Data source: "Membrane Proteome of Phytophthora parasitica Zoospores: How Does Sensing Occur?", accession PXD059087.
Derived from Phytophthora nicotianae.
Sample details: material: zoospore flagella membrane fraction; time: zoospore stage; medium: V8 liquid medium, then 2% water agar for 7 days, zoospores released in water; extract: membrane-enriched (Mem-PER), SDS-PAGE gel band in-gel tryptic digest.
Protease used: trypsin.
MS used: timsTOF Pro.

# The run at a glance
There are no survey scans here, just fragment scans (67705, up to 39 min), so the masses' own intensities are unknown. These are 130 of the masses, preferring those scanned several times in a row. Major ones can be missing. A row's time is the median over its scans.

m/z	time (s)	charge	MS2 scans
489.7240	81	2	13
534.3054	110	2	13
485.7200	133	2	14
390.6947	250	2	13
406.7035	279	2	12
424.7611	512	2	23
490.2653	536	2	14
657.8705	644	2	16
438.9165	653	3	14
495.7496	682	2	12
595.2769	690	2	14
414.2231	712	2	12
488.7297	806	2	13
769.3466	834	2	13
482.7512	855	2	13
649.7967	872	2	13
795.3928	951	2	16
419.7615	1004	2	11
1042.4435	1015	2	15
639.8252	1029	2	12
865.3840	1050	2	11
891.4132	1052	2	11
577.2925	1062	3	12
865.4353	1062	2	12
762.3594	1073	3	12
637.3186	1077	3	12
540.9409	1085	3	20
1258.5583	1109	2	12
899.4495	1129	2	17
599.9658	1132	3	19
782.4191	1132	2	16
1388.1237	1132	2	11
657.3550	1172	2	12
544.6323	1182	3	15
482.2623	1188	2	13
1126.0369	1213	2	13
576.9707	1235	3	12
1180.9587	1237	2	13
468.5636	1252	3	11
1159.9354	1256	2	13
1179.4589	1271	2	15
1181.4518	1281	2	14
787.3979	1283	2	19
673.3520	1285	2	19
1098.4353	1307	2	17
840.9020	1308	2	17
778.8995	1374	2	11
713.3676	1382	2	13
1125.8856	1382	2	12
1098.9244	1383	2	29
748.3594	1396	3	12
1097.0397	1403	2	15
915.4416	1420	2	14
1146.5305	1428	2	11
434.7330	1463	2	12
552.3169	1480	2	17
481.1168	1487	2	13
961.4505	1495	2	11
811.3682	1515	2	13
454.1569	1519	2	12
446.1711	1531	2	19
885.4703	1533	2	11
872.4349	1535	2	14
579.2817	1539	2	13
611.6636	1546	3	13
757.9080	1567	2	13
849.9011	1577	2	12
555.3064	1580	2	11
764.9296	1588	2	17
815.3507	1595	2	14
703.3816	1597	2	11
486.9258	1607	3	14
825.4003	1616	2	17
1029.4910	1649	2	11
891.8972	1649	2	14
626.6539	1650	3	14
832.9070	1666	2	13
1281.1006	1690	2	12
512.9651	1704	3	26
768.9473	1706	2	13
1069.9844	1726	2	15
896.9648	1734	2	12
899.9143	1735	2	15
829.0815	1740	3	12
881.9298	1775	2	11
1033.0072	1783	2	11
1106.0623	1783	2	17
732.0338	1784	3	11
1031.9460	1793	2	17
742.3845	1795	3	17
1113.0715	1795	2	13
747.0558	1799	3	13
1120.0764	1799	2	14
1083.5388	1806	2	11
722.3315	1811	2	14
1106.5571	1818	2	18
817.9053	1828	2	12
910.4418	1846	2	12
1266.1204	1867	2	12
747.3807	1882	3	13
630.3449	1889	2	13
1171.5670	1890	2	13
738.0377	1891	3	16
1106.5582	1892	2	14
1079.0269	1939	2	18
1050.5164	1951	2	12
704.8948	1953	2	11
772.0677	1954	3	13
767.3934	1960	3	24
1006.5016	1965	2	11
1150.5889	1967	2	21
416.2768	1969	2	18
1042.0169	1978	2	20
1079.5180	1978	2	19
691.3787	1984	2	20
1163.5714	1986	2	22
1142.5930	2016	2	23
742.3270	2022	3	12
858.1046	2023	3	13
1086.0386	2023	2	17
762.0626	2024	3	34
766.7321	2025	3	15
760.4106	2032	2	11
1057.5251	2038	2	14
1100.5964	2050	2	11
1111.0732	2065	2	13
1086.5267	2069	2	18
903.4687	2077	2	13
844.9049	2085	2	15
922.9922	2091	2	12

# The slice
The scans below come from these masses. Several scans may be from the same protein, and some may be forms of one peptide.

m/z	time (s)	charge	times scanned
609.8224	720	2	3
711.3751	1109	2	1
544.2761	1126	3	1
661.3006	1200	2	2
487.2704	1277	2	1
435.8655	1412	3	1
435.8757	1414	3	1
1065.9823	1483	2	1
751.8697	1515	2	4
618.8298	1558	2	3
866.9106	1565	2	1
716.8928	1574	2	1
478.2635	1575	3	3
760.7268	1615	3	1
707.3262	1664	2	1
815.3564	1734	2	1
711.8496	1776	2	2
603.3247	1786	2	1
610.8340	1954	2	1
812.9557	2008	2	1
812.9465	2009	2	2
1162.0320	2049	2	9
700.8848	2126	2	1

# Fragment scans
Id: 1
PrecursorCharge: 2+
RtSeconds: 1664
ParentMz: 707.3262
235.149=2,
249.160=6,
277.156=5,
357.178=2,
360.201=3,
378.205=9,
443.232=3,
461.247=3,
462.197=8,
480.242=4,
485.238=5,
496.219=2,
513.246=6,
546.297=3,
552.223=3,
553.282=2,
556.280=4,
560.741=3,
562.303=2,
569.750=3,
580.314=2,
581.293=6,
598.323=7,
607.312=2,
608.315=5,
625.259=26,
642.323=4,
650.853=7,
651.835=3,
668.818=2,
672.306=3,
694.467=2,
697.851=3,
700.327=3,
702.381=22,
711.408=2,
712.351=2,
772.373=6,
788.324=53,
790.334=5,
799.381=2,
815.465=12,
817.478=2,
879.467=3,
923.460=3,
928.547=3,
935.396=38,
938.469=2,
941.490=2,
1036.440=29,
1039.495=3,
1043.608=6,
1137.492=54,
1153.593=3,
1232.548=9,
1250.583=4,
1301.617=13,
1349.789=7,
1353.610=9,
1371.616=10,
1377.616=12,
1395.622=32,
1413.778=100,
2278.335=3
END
Assignment: YLTTFYYGDDR
Posterior probability: 99%
Assigned peaks:
mz,ion
1137.492,y9
788.324,y6
935.396,y7
1036.440,y8
625.259,y5
378.205,b3
462.197,y4
249.160,a2
277.156,b2
608.315,b5-H2O
1250.583,y10
461.247,b4-H2O
560.741,y9-NH3^2+

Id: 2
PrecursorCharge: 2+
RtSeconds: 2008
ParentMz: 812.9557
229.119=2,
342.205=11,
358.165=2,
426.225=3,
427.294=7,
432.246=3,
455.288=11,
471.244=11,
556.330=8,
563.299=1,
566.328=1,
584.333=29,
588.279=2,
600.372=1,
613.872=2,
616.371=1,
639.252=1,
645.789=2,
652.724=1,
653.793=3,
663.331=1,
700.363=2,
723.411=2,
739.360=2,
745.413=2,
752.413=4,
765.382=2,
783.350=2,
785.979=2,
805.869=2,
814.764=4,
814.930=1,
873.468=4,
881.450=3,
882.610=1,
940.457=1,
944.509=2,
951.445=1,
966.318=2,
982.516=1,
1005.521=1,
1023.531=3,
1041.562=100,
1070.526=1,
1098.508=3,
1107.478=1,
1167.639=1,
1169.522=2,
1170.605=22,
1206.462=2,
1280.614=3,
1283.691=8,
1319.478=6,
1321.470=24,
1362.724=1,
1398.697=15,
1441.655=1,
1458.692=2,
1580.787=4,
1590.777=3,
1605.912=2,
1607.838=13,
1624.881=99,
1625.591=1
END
Assignment: LLDIEPAQEALEGVK
Posterior probability: 90%
Assigned peaks:
mz,ion
1041.562,y10
1624.881,precursor
584.333,b5
1170.605,y11
1398.697,y13
455.288,b4
342.205,b3
471.244,internal LDIE
1283.691,y12
427.294,a4
873.468,y8
752.413,b7
432.246,y4
358.165,internal DIE
944.509,y9
745.413,y7
229.119,internal LD
566.328,b5-H2O
616.371,y6

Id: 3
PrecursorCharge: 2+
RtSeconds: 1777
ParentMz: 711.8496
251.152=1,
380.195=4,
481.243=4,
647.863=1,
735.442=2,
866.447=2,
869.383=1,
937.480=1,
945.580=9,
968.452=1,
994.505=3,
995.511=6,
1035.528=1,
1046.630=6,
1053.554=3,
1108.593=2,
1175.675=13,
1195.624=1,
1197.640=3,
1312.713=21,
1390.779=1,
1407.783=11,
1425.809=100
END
Assignment: NDSIGAYLIDGER
Posterior probability: 60%
Assigned peaks: none made

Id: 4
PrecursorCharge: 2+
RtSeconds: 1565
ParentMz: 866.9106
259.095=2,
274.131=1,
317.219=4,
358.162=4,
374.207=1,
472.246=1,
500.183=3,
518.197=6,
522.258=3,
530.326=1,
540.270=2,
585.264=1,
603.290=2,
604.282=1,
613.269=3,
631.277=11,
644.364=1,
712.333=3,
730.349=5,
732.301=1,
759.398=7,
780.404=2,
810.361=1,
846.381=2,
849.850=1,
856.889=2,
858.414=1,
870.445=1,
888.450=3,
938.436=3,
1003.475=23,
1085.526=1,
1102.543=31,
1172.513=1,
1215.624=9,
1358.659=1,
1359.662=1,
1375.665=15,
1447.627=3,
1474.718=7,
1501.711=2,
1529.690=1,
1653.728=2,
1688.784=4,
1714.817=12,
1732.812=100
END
Assignment: EEVC(cam)IVDEDNNVIGK
Posterior probability: 99%
Assigned peaks:
mz,ion
1732.812,precursor
1102.543,y10
1003.475,y9
1375.665,y12
631.277,b5
1215.624,y11
759.398,y7
1474.718,y13
518.197,b4
730.349,b6
358.162,b3
317.219,y3
613.269,b5-H2O
500.183,b4-H2O
888.450,y8
712.333,b6-H2O
259.095,b2
870.445,y8-H2O
644.364,y6
530.326,y5
1529.690,b13
1085.526,y10-NH3

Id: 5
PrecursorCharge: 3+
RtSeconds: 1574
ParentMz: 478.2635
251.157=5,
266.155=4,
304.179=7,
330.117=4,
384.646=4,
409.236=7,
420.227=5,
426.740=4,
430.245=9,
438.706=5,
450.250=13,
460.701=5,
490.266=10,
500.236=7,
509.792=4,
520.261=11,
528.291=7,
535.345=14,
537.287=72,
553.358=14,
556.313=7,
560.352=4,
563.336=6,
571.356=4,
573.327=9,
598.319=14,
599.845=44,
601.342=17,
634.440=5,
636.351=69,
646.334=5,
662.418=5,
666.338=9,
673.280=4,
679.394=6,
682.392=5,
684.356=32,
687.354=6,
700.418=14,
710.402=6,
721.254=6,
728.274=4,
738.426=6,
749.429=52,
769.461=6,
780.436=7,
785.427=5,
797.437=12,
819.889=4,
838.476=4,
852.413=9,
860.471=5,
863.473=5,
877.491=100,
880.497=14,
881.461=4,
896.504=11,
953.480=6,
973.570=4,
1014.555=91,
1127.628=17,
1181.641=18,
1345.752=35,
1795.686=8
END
Assignment: SFALHQIVQYAR
Posterior probability: 99%
Assigned peaks:
mz,ion
877.491,y7
1014.555,y8
537.287,y4
636.351,y5
749.429,y6
599.845,y10^2+
1345.752,y11
684.356,b6
1181.641,y10-NH3
1127.628,y9
450.250,internal ALHQ
797.437,b7
896.504,b8
520.261,y4-NH3
666.338,b6-H2O
860.471,y7-NH3

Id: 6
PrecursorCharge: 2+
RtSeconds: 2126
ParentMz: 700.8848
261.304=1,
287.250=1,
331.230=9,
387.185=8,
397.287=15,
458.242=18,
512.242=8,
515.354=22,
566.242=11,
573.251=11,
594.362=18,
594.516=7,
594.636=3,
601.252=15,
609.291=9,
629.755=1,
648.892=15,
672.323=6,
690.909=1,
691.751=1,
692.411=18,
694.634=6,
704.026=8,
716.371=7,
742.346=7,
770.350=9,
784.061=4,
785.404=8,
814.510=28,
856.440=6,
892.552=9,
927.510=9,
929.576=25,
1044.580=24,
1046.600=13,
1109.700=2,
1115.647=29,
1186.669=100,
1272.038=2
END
Assignment: DVAADDISVIAALK
Posterior probability: 90%
Assigned peaks:
mz,ion
1186.669,y12
1115.647,y11
929.576,y9
1044.580,y10
515.354,y5
331.230,y3

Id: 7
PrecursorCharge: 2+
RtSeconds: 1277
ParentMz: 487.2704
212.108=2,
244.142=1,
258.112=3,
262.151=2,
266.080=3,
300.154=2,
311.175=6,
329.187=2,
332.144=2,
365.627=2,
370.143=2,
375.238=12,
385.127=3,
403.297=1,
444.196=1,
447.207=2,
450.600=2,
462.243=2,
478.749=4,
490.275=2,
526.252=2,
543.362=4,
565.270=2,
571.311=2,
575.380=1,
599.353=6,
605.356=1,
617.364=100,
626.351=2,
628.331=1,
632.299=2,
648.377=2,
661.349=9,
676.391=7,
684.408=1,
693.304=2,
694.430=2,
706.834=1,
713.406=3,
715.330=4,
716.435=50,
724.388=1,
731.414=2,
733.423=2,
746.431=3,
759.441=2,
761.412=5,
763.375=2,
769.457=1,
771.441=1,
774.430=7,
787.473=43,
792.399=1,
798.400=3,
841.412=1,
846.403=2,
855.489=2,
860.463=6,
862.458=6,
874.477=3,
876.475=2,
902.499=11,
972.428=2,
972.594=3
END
Assignment: ADAVEILSR
Posterior probability: 99%
Assigned peaks:
mz,ion
617.364,y5
716.435,y6
787.473,y7
375.238,y3
902.499,y8
599.353,y5-H2O
258.112,b3
262.151,y2
769.457,y7-H2O
244.142,y2-H2O

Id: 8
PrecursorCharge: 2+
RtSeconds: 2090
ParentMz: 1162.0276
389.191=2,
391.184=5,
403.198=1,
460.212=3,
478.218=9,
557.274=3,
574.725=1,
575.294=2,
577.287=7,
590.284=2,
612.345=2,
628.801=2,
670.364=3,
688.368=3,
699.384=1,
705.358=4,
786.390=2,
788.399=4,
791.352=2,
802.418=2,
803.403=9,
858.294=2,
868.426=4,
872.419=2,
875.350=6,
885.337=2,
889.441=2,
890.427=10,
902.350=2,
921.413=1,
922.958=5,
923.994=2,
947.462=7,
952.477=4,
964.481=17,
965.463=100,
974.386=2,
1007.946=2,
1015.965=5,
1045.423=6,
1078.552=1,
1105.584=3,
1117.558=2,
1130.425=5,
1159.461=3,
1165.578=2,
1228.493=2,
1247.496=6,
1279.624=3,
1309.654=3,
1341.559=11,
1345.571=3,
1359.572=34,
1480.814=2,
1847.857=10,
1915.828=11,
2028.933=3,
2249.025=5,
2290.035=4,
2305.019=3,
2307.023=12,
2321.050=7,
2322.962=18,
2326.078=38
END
Assignment: no confident match

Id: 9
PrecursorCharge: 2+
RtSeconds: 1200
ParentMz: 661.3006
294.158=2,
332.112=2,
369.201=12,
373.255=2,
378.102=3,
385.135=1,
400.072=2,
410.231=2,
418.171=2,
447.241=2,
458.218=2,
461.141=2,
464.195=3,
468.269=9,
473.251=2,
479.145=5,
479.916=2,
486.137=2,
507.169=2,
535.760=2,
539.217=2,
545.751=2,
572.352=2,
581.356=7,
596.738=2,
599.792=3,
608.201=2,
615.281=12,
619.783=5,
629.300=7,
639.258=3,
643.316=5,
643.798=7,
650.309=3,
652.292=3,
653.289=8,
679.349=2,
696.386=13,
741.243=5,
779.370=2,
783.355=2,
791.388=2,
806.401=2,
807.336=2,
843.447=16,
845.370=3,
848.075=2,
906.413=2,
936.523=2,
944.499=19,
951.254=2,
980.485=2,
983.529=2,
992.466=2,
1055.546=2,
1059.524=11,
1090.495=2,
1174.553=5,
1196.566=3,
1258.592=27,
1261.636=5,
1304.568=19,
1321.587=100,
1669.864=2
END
Assignment: M(ox)DDTFDLVGHR
Posterior probability: 99%
Assigned peaks:
mz,ion
1321.587,precursor
944.499,y8
843.447,y7
696.386,y6
369.201,y3
1059.524,y9
468.269,y4
581.356,y5
629.300,precursor-CH4SO^2+
479.145,b4
741.243,b6
1174.553,y10
652.292,precursor-H2O^2+
378.102,b3
461.141,b4-H2O
679.349,y6-NH3
608.201,b5-H2O
332.112,internal DDT
294.158,internal VGH

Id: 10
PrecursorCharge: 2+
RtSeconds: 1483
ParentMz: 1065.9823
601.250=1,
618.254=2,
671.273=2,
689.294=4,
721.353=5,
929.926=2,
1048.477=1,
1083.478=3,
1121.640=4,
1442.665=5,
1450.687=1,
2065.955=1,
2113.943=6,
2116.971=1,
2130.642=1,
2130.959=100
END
Assignment: SWTNEAPYVM(ox)QSPYQEGK
Posterior probability: 60%
Assigned peaks:
mz,ion
2130.959,precursor
1442.665,y12
721.353,y6
689.294,b6
1083.478,y9
618.254,b5
1048.477,b9

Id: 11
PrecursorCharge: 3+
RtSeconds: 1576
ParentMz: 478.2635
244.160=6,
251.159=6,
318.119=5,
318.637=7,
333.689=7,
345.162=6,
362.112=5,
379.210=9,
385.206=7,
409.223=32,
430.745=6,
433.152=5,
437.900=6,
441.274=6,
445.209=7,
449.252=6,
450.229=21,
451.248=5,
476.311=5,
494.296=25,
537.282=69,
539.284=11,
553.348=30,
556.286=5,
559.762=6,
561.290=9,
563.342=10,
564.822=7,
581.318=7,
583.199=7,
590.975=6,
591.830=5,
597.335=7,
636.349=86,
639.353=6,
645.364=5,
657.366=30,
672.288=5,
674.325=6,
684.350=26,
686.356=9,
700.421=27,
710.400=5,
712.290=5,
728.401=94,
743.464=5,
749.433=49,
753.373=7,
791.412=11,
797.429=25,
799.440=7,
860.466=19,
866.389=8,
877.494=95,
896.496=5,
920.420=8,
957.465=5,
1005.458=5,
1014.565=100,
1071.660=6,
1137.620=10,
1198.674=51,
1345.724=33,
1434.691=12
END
Same precursor as scan 5 and at about the same time. Recurring here: that scan's b7, b8, y4, y5, y6, y7, y8 and y11.
Assignment: SFALHQIVQYAR
Posterior probability: 99%
Assigned peaks:
mz,ion
1014.565,y8
877.494,y7
636.349,y5
537.282,y4
1198.674,y10
749.433,y6
1345.724,y11
409.223,y3
684.350,b6
797.429,b7
860.466,y7-NH3
379.210,internal LHQ
449.252,y11^3+
556.286,b5
896.496,b8

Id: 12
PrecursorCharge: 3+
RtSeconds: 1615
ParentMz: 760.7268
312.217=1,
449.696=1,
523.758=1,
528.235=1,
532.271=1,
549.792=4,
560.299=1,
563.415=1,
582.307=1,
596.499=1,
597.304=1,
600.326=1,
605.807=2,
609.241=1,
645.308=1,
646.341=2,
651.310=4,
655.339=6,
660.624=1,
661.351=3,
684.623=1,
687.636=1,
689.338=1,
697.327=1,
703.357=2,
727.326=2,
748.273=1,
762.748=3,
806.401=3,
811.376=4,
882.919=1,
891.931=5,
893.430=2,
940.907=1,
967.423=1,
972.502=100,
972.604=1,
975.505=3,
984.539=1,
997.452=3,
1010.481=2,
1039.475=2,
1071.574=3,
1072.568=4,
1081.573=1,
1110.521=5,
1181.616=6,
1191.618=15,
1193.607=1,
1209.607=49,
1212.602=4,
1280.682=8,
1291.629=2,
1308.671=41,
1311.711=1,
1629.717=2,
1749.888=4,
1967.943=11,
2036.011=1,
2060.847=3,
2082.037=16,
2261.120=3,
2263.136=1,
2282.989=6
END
Assignment: VVIWGNHSSTQVPDVTNAEVK
Posterior probability: 90%
Assigned peaks:
mz,ion
972.502,y9
1209.607,b11
1308.671,b12
2082.037,y19
1280.682,a12
1181.616,y11-H2O
891.931,y17^2+
661.351,y6
806.401,y15^2+
1071.574,y10
1291.629,b12-NH3
703.357,b13^2+
560.299,y5
600.326,y11^2+
532.271,b10-H2O^2+
882.919,y17-H2O^2+

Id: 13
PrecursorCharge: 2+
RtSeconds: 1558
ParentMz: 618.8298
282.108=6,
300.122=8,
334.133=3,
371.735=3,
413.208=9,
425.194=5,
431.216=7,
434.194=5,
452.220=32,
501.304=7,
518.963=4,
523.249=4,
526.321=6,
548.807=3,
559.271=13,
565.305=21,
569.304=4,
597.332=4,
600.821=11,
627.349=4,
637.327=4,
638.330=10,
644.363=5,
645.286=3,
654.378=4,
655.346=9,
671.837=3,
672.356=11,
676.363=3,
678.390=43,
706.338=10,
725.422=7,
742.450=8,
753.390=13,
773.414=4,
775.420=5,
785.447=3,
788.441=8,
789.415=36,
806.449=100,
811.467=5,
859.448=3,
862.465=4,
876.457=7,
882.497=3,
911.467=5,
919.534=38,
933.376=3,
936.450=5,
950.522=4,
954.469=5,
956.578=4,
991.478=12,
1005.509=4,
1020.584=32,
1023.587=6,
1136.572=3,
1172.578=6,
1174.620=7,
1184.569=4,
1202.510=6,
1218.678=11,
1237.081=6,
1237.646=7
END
Assignment: DTTLQIISAM(ox)K
Posterior probability: 99%
Assigned peaks:
mz,ion
806.449,y7
678.390,y6
919.534,y8
789.415,y7-NH3
452.220,y4
1020.584,y9
565.305,y5
559.271,b5
672.356,b6
413.208,b4-H2O
742.450,y7-CH4SO
300.122,b3-H2O
788.441,y7-H2O
431.216,b4
501.304,y5-CH4SO
644.363,a6
956.578,y9-CH4SO
785.447,b7

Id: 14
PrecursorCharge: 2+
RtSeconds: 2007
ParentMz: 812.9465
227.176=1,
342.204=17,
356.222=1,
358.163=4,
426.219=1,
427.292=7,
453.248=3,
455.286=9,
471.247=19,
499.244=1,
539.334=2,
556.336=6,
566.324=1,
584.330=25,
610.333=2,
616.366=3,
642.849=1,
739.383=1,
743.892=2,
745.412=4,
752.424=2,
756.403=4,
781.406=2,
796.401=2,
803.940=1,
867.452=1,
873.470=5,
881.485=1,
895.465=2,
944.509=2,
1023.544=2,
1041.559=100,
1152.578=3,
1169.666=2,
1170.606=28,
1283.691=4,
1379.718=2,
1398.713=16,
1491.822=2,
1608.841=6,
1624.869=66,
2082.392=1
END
Same precursor as scan 2 and at about the same time. The peaks in common include that scan's y6, y7, y8, y9, y10, y11, y12 and y13.
Assignment: LLDIEPAQEALEGVK
Posterior probability: 99%
Assigned peaks:
mz,ion
1041.559,y10
1170.606,y11
584.330,b5
471.247,internal LDIE
342.204,b3
1398.713,y13
455.286,b4
427.292,a4
556.336,a5
873.470,y8
756.403,y14^2+
1283.691,y12
745.412,y7
358.163,internal DIE
616.366,y6
1023.544,y10-H2O
944.509,y9
752.424,b7
1379.718,b13
566.324,b5-H2O
227.176,b2
803.940,precursor-H2O^2+

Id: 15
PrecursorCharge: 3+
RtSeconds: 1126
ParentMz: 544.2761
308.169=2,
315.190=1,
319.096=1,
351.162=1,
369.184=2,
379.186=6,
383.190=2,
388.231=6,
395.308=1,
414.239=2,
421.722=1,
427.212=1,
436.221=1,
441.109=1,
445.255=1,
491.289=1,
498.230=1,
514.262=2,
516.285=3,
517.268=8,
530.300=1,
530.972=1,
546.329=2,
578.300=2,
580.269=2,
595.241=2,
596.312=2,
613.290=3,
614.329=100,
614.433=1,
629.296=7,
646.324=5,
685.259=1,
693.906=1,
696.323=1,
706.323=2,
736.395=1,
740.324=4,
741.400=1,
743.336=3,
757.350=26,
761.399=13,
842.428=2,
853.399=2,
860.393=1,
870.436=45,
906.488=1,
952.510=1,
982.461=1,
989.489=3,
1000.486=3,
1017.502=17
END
Assignment: KEQQDQLFPEGVGR
Posterior probability: 99%
Assigned peaks:
mz,ion
614.329,y6
870.436,b7
757.350,b6
1017.502,b8
761.399,y7
517.268,y5
629.296,b5
388.231,y4
740.324,b6-NH3
613.290,b10-H2O^2+
1000.486,b8-NH3
596.312,y6-H2O
369.184,b3-NH3
514.262,b4
853.399,b7-NH3
427.212,b7-NH3^2+

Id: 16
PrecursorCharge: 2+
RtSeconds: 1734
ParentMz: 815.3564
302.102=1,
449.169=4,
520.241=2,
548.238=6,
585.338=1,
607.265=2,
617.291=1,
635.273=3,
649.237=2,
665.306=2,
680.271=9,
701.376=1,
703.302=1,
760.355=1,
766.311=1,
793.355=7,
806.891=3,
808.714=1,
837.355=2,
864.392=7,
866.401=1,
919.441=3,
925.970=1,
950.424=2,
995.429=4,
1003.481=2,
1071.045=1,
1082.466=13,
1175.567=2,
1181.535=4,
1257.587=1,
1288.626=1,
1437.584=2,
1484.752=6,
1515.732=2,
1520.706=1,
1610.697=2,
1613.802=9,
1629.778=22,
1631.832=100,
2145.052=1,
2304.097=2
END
Assignment: DGEFVSMAIC(cam)SDGNK
Posterior probability: 99%
Assigned peaks:
mz,ion
1082.466,y10
680.271,y6
793.355,y7
864.392,y8
548.238,b5
449.169,b4
1181.535,y11
995.429,y9
635.273,b6
837.355,b8
520.241,y5
302.102,b3
766.311,b7

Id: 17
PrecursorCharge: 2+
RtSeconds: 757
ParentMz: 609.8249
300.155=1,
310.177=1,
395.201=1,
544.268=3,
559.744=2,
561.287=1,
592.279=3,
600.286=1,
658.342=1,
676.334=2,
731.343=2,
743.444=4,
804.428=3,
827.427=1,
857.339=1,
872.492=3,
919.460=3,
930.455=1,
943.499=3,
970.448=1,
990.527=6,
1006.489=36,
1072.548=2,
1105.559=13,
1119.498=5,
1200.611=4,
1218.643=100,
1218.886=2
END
Assignment: IVSDKDWVEK
Posterior probability: 99%
Assigned peaks:
mz,ion
1218.643,precursor
1006.489,y8
1105.559,y9
919.460,y7
804.428,y6
544.268,y9-H2O^2+
943.499,b8
676.334,y5
1072.548,b9
658.342,b6

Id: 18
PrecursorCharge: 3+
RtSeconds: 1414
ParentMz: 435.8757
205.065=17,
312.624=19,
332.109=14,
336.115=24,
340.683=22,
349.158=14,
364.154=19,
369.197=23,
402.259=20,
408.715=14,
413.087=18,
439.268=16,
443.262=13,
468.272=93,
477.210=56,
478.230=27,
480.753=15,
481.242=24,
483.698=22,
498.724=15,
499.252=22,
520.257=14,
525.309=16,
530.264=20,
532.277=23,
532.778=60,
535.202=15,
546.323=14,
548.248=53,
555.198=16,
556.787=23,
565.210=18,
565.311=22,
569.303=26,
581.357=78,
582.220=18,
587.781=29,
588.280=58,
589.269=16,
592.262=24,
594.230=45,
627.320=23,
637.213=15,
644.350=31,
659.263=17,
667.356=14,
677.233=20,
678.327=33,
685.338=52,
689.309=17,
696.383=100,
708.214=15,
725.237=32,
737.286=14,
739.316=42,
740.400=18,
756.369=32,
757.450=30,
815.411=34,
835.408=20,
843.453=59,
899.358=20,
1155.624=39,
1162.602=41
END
Relative to scan 9, this peptide measures about 15.98 Da lighter. Shared peaks include scan 9's y3, y4, y5, y6 and y7.
Assignment: MDDTFDLVGHR
Posterior probability: 90%
Assigned peaks:
mz,ion
696.383,y6
468.272,y4
581.357,y5
843.453,y7
725.237,b6
587.781,y10^2+
369.197,y3
530.264,y9^2+
364.154,internal DTF
332.109,internal DDT

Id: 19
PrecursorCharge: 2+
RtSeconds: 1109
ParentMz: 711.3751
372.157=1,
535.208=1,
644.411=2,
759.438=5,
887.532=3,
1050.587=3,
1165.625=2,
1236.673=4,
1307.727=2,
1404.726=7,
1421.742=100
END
Assignment: NAADYKDAALTLR
Posterior probability: 99%
Assigned peaks:
mz,ion
1421.742,precursor
759.438,y7
1236.673,y11
1050.587,y9
887.532,y8
1165.625,y10
644.411,y6
535.208,b5
372.157,b4

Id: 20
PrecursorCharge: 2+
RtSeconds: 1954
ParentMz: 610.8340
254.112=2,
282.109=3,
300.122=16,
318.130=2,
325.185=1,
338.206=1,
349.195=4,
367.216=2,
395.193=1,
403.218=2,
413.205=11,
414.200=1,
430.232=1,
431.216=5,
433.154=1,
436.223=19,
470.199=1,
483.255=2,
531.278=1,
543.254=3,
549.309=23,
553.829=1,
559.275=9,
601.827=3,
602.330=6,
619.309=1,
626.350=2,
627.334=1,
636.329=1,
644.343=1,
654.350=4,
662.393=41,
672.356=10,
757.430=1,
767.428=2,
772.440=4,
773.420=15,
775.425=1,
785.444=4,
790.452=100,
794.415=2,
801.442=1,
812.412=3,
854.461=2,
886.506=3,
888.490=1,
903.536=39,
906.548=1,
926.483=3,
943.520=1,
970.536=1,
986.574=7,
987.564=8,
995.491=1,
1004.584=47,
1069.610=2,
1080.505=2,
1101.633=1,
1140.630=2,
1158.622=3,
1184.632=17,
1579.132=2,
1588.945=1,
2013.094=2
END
Relative to scan 13, this peptide measures about 15.99 Da lighter. The peaks in common include scan 13's b4, b5, b6 and b7. Shifted by that mass: scan 13's y4 to 436.223, y5 to 549.309, y6 to 662.393, y7 to 790.452, y8 to 903.536.
Assignment: DTTLQIISAMK
Posterior probability: 99%
Assigned peaks:
mz,ion
790.452,y7
1004.584,y9
662.393,y6
903.536,y8
549.309,y5
436.223,y4
300.122,b3-H2O
773.420,y7-NH3
413.205,b4-H2O
672.356,b6
559.275,b5
987.564,y9-NH3
986.574,y9-H2O
431.216,b4
772.440,y7-H2O
654.350,b6-H2O
349.195,y3
785.444,b7
886.506,y8-NH3
926.483,b9-NH3
601.827,precursor-H2O^2+
854.461,b8-H2O
767.428,b7-H2O
318.130,b3
403.218,a4
531.278,a5
943.520,b9

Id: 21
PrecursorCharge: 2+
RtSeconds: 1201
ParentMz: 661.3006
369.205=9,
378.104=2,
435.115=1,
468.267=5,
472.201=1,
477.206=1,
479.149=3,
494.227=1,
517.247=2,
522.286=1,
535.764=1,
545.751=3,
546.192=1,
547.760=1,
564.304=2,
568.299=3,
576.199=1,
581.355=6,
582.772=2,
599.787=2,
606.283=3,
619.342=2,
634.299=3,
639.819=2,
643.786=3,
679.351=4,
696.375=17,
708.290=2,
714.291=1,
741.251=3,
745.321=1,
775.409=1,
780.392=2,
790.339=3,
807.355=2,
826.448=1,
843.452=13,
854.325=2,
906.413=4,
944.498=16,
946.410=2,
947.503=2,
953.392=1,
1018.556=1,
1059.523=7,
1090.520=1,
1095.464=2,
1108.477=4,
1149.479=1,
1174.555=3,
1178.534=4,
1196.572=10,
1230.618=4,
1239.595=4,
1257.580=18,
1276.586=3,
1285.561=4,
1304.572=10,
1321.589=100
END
Same precursor as scan 9 and at about the same time. Shared peaks include scan 9's y3, y4, y5, y6, y7, y8, y9 and y10.
Assignment: M(ox)DDTFDLVGHR
Posterior probability: 99%
Assigned peaks:
mz,ion
1321.589,precursor
696.375,y6
944.498,y8
843.452,y7
369.205,y3
1059.523,y9
581.355,y5
468.267,y4
679.351,y6-NH3
741.251,b6
479.149,b4
1174.555,y10
378.104,b3
854.325,b7
953.392,b8

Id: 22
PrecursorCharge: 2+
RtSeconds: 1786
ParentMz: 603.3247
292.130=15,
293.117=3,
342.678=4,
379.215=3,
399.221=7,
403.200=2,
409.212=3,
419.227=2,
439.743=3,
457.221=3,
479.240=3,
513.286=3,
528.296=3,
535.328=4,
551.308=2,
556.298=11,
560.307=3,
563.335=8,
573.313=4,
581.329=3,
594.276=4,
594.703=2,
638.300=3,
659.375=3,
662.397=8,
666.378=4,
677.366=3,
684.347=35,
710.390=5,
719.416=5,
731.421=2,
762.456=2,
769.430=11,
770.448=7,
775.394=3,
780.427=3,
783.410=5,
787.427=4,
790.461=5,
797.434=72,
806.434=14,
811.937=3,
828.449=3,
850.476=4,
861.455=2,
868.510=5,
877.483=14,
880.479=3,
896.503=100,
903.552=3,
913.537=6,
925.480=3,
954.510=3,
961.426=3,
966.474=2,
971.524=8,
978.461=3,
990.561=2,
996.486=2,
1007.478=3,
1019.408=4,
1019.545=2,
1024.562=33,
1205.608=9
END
Compared with scan 5, this peptide measures about 227.13 Da lighter. Shared peaks include that scan's b6, b7 and b8. Shifted by that mass: scan 5's y5 to 409.212 (y3 here).
Assignment: SFALHQIVQY
Posterior probability: 99%
Assigned peaks:
mz,ion
896.503,b8
797.434,b7
684.347,b6
1024.562,b9
292.130,y2-H2O
556.298,b5
971.524,y8
399.221,b7^2+
868.510,a8
342.678,b6^2+
954.510,y8-NH3
409.212,y3
528.296,a5
439.743,b8-H2O^2+
293.117,y2-NH3
419.227,b4

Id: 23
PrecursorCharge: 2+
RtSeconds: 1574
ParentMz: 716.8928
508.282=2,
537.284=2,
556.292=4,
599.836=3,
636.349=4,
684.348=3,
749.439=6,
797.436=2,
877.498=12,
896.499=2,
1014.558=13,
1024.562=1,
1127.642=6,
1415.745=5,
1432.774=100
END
Same neutral mass as scan 5, in a different charge state and at about the same time. Recurring here: scan 5's b8, y4, y5, y6, y7, y8, y9 and y10^2+.
Assignment: SFALHQIVQYAR
Posterior probability: 99%
Assigned peaks:
mz,ion
1432.774,precursor
1014.558,y8
877.498,y7
1127.642,y9
749.439,y6
636.349,y5
556.292,b5
599.836,y10^2+
684.348,b6
797.436,b7
896.499,b8
537.284,y4
1024.562,b9

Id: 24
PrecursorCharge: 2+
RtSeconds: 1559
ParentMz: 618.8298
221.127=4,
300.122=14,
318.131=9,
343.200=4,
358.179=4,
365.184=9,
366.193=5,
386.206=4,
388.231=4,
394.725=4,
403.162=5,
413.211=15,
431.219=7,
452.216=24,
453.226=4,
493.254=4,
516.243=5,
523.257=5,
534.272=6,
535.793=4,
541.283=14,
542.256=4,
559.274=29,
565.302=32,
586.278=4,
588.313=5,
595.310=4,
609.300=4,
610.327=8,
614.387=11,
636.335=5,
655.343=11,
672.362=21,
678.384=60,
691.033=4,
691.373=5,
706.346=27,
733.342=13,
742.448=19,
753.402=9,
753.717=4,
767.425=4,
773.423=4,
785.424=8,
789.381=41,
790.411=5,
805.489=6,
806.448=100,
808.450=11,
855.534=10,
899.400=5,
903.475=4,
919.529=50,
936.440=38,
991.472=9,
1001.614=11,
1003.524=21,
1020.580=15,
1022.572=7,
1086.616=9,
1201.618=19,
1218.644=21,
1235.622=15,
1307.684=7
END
The same precursor as scan 13 and at about the same time. The peaks in common include scan 13's b5, b6, y4, y5, y6, y7, y8 and y9.
Assignment: DTTLQIISAM(ox)K
Posterior probability: 99%
Assigned peaks:
mz,ion
806.448,y7
678.384,y6
919.529,y8
565.302,y5
559.274,b5
452.216,y4
672.362,b6
742.448,y7-CH4SO
1020.580,y9
413.211,b4-H2O
300.122,b3-H2O
614.387,y6-CH4SO
855.534,y8-CH4SO
365.184,y3
318.131,b3
610.327,precursor-NH3^2+
431.219,b4
542.256,b5-NH3
767.425,b7-H2O
343.200,internal TLQ
394.725,y7-H2O^2+

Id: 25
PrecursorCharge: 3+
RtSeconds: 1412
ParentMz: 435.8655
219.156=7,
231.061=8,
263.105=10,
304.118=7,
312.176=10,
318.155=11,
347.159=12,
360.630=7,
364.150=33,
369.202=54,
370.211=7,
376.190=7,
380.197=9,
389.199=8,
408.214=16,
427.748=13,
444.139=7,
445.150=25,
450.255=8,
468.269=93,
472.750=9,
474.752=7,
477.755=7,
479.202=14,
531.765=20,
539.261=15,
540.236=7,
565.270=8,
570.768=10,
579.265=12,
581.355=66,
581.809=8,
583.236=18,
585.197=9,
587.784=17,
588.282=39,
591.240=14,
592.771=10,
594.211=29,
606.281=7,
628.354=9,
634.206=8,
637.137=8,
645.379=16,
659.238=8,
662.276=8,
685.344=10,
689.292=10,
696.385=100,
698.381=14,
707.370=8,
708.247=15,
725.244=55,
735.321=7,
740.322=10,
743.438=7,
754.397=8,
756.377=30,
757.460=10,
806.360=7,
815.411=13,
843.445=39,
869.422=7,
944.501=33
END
Same precursor as scan 18 and at about the same time. Shared peaks include that scan's b6, y3, y4, y5, y6, y7 and y10^2+.
Assignment: MDDTFDLVGHR
Posterior probability: 90%
Assigned peaks:
mz,ion
696.385,y6
468.269,y4
581.355,y5
725.244,b6
369.202,y3
843.445,y7
364.150,internal DTF
944.501,y8
587.784,y10^2+
579.265,y10-NH3^2+
312.176,y2
263.105,internal FD
472.750,y8^2+
231.061,internal DD
376.190,internal FDL

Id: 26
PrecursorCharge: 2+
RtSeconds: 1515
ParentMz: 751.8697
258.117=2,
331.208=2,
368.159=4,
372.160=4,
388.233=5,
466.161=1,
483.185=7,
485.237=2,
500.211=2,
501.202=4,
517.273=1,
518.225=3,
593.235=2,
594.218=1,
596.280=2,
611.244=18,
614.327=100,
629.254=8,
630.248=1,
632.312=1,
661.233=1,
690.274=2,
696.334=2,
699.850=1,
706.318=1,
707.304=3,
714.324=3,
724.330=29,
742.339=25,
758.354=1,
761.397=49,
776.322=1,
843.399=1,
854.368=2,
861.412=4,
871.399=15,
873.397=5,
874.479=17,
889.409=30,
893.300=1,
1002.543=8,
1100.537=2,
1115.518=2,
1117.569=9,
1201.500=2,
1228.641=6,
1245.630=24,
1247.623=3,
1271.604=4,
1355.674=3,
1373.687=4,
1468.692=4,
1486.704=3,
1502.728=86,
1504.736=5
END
Relative to scan 15, the neutral mass is about 128.08 Da lighter. The peaks in common include that scan's y4, y5, y6 and y7. Moved by the same mass: scan 15's b5 to 501.202 (b4 here), b6 to 629.254 (b5 here), b7 to 742.339 (b6 here), b8 to 889.409 (b7 here).
Assignment: EQQDQLFPEGVGR
Posterior probability: 99%
Assigned peaks:
mz,ion
614.327,y6
1502.728,precursor
761.397,y7
889.409,b7
724.330,b6-H2O
742.339,b6
1245.630,y11
611.244,b5-H2O
874.479,y8
871.399,b7-H2O
1117.569,y10
1002.543,y9
629.254,b5
483.185,b4-H2O
388.233,y4
1373.687,y12
501.202,b4
368.159,b3-H2O
861.412,a7
1271.604,b11
1355.674,y12-H2O
1100.537,y10-NH3
500.211,internal QQDQ
1115.518,b9
485.237,internal QDQL
331.208,y3
517.273,y5

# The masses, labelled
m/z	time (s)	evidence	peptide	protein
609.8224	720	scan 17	IVSDKDWVEK	malate dehydrogenase (W2NFM1)
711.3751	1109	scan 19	NAADYKDAALTLR	Small ribosomal subunit protein mS29 (A0A0W8DF35)
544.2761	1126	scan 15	KEQQDQLFPEGVGR	Small ribosomal subunit protein mS29 (A0A0W8DF35)
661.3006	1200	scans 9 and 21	M(ox)DDTFDLVGHR	Small ribosomal subunit protein mS29 (A0A0W8DF35)
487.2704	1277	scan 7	ADAVEILSR	malate dehydrogenase (W2NFM1)
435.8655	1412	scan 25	MDDTFDLVGHR	Small ribosomal subunit protein mS29 (A0A0W8DF35)
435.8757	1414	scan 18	MDDTFDLVGHR	Small ribosomal subunit protein mS29 (A0A0W8DF35)
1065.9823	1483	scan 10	SWTNEAPYVM(ox)QSPYQEGK (uncertain)	Small ribosomal subunit protein mS29 (A0A0W8DF35), if the peptide is right
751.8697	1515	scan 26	EQQDQLFPEGVGR	Small ribosomal subunit protein mS29 (A0A0W8DF35)
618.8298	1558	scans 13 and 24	DTTLQIISAM(ox)K	Small ribosomal subunit protein mS29 (A0A0W8DF35)
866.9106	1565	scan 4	EEVC(cam)IVDEDNNVIGK	Nudix hydrolase YfcD (A0A0W8CCD4)
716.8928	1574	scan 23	SFALHQIVQYAR	Small ribosomal subunit protein mS29 (A0A0W8DF35)
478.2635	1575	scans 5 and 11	SFALHQIVQYAR	Small ribosomal subunit protein mS29 (A0A0W8DF35)
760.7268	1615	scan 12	VVIWGNHSSTQVPDVTNAEVK	malate dehydrogenase (W2NFM1)
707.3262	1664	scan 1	YLTTFYYGDDR	Nudix hydrolase YfcD (A0A0W8CCD4)
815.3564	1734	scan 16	DGEFVSMAIC(cam)SDGNK	malate dehydrogenase (W2NFM1)
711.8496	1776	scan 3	NDSIGAYLIDGER (uncertain)	Small ribosomal subunit protein mS29 (A0A0W8DF35), if the peptide is right
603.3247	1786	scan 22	SFALHQIVQY	Small ribosomal subunit protein mS29 (A0A0W8DF35)
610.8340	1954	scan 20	DTTLQIISAMK	Small ribosomal subunit protein mS29 (A0A0W8DF35)
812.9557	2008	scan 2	LLDIEPAQEALEGVK	malate dehydrogenase (W2NFM1)
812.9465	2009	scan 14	LLDIEPAQEALEGVK	malate dehydrogenase (W2NFM1)
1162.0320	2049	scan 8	no label	-
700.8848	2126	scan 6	DVAADDISVIAALK	Small ribosomal subunit protein mS29 (A0A0W8DF35)

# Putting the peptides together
- Scans 1 and 4: 2 peptides of Nudix hydrolase YfcD (AM587_10010576, A0A0W8CCD4). These scans cover residues 7-21 and 106-116 of its 177 residues.
- Scans 2, 7, 12, 14, 16 and 17: 5 peptides of malate dehydrogenase (AM587_10007696, W2NFM1). These scans cover residues 39-53, 186-206, 213-222, 264-278 and 327-335 of its 336 residues.
- Scans 5, 6, 9, 11, 13, 15, 18, 19, 20, 21, 22, 23, 24, 25 and 26: 8 peptides of Small ribosomal subunit protein mS29 (AM588_10009500, A0A0W8DF35). These scans cover residues 176-189, 191-201, 207-217, 241-252, 330-342 and 396-409 of its 512 residues. Scans 3 and 10 may belong here too.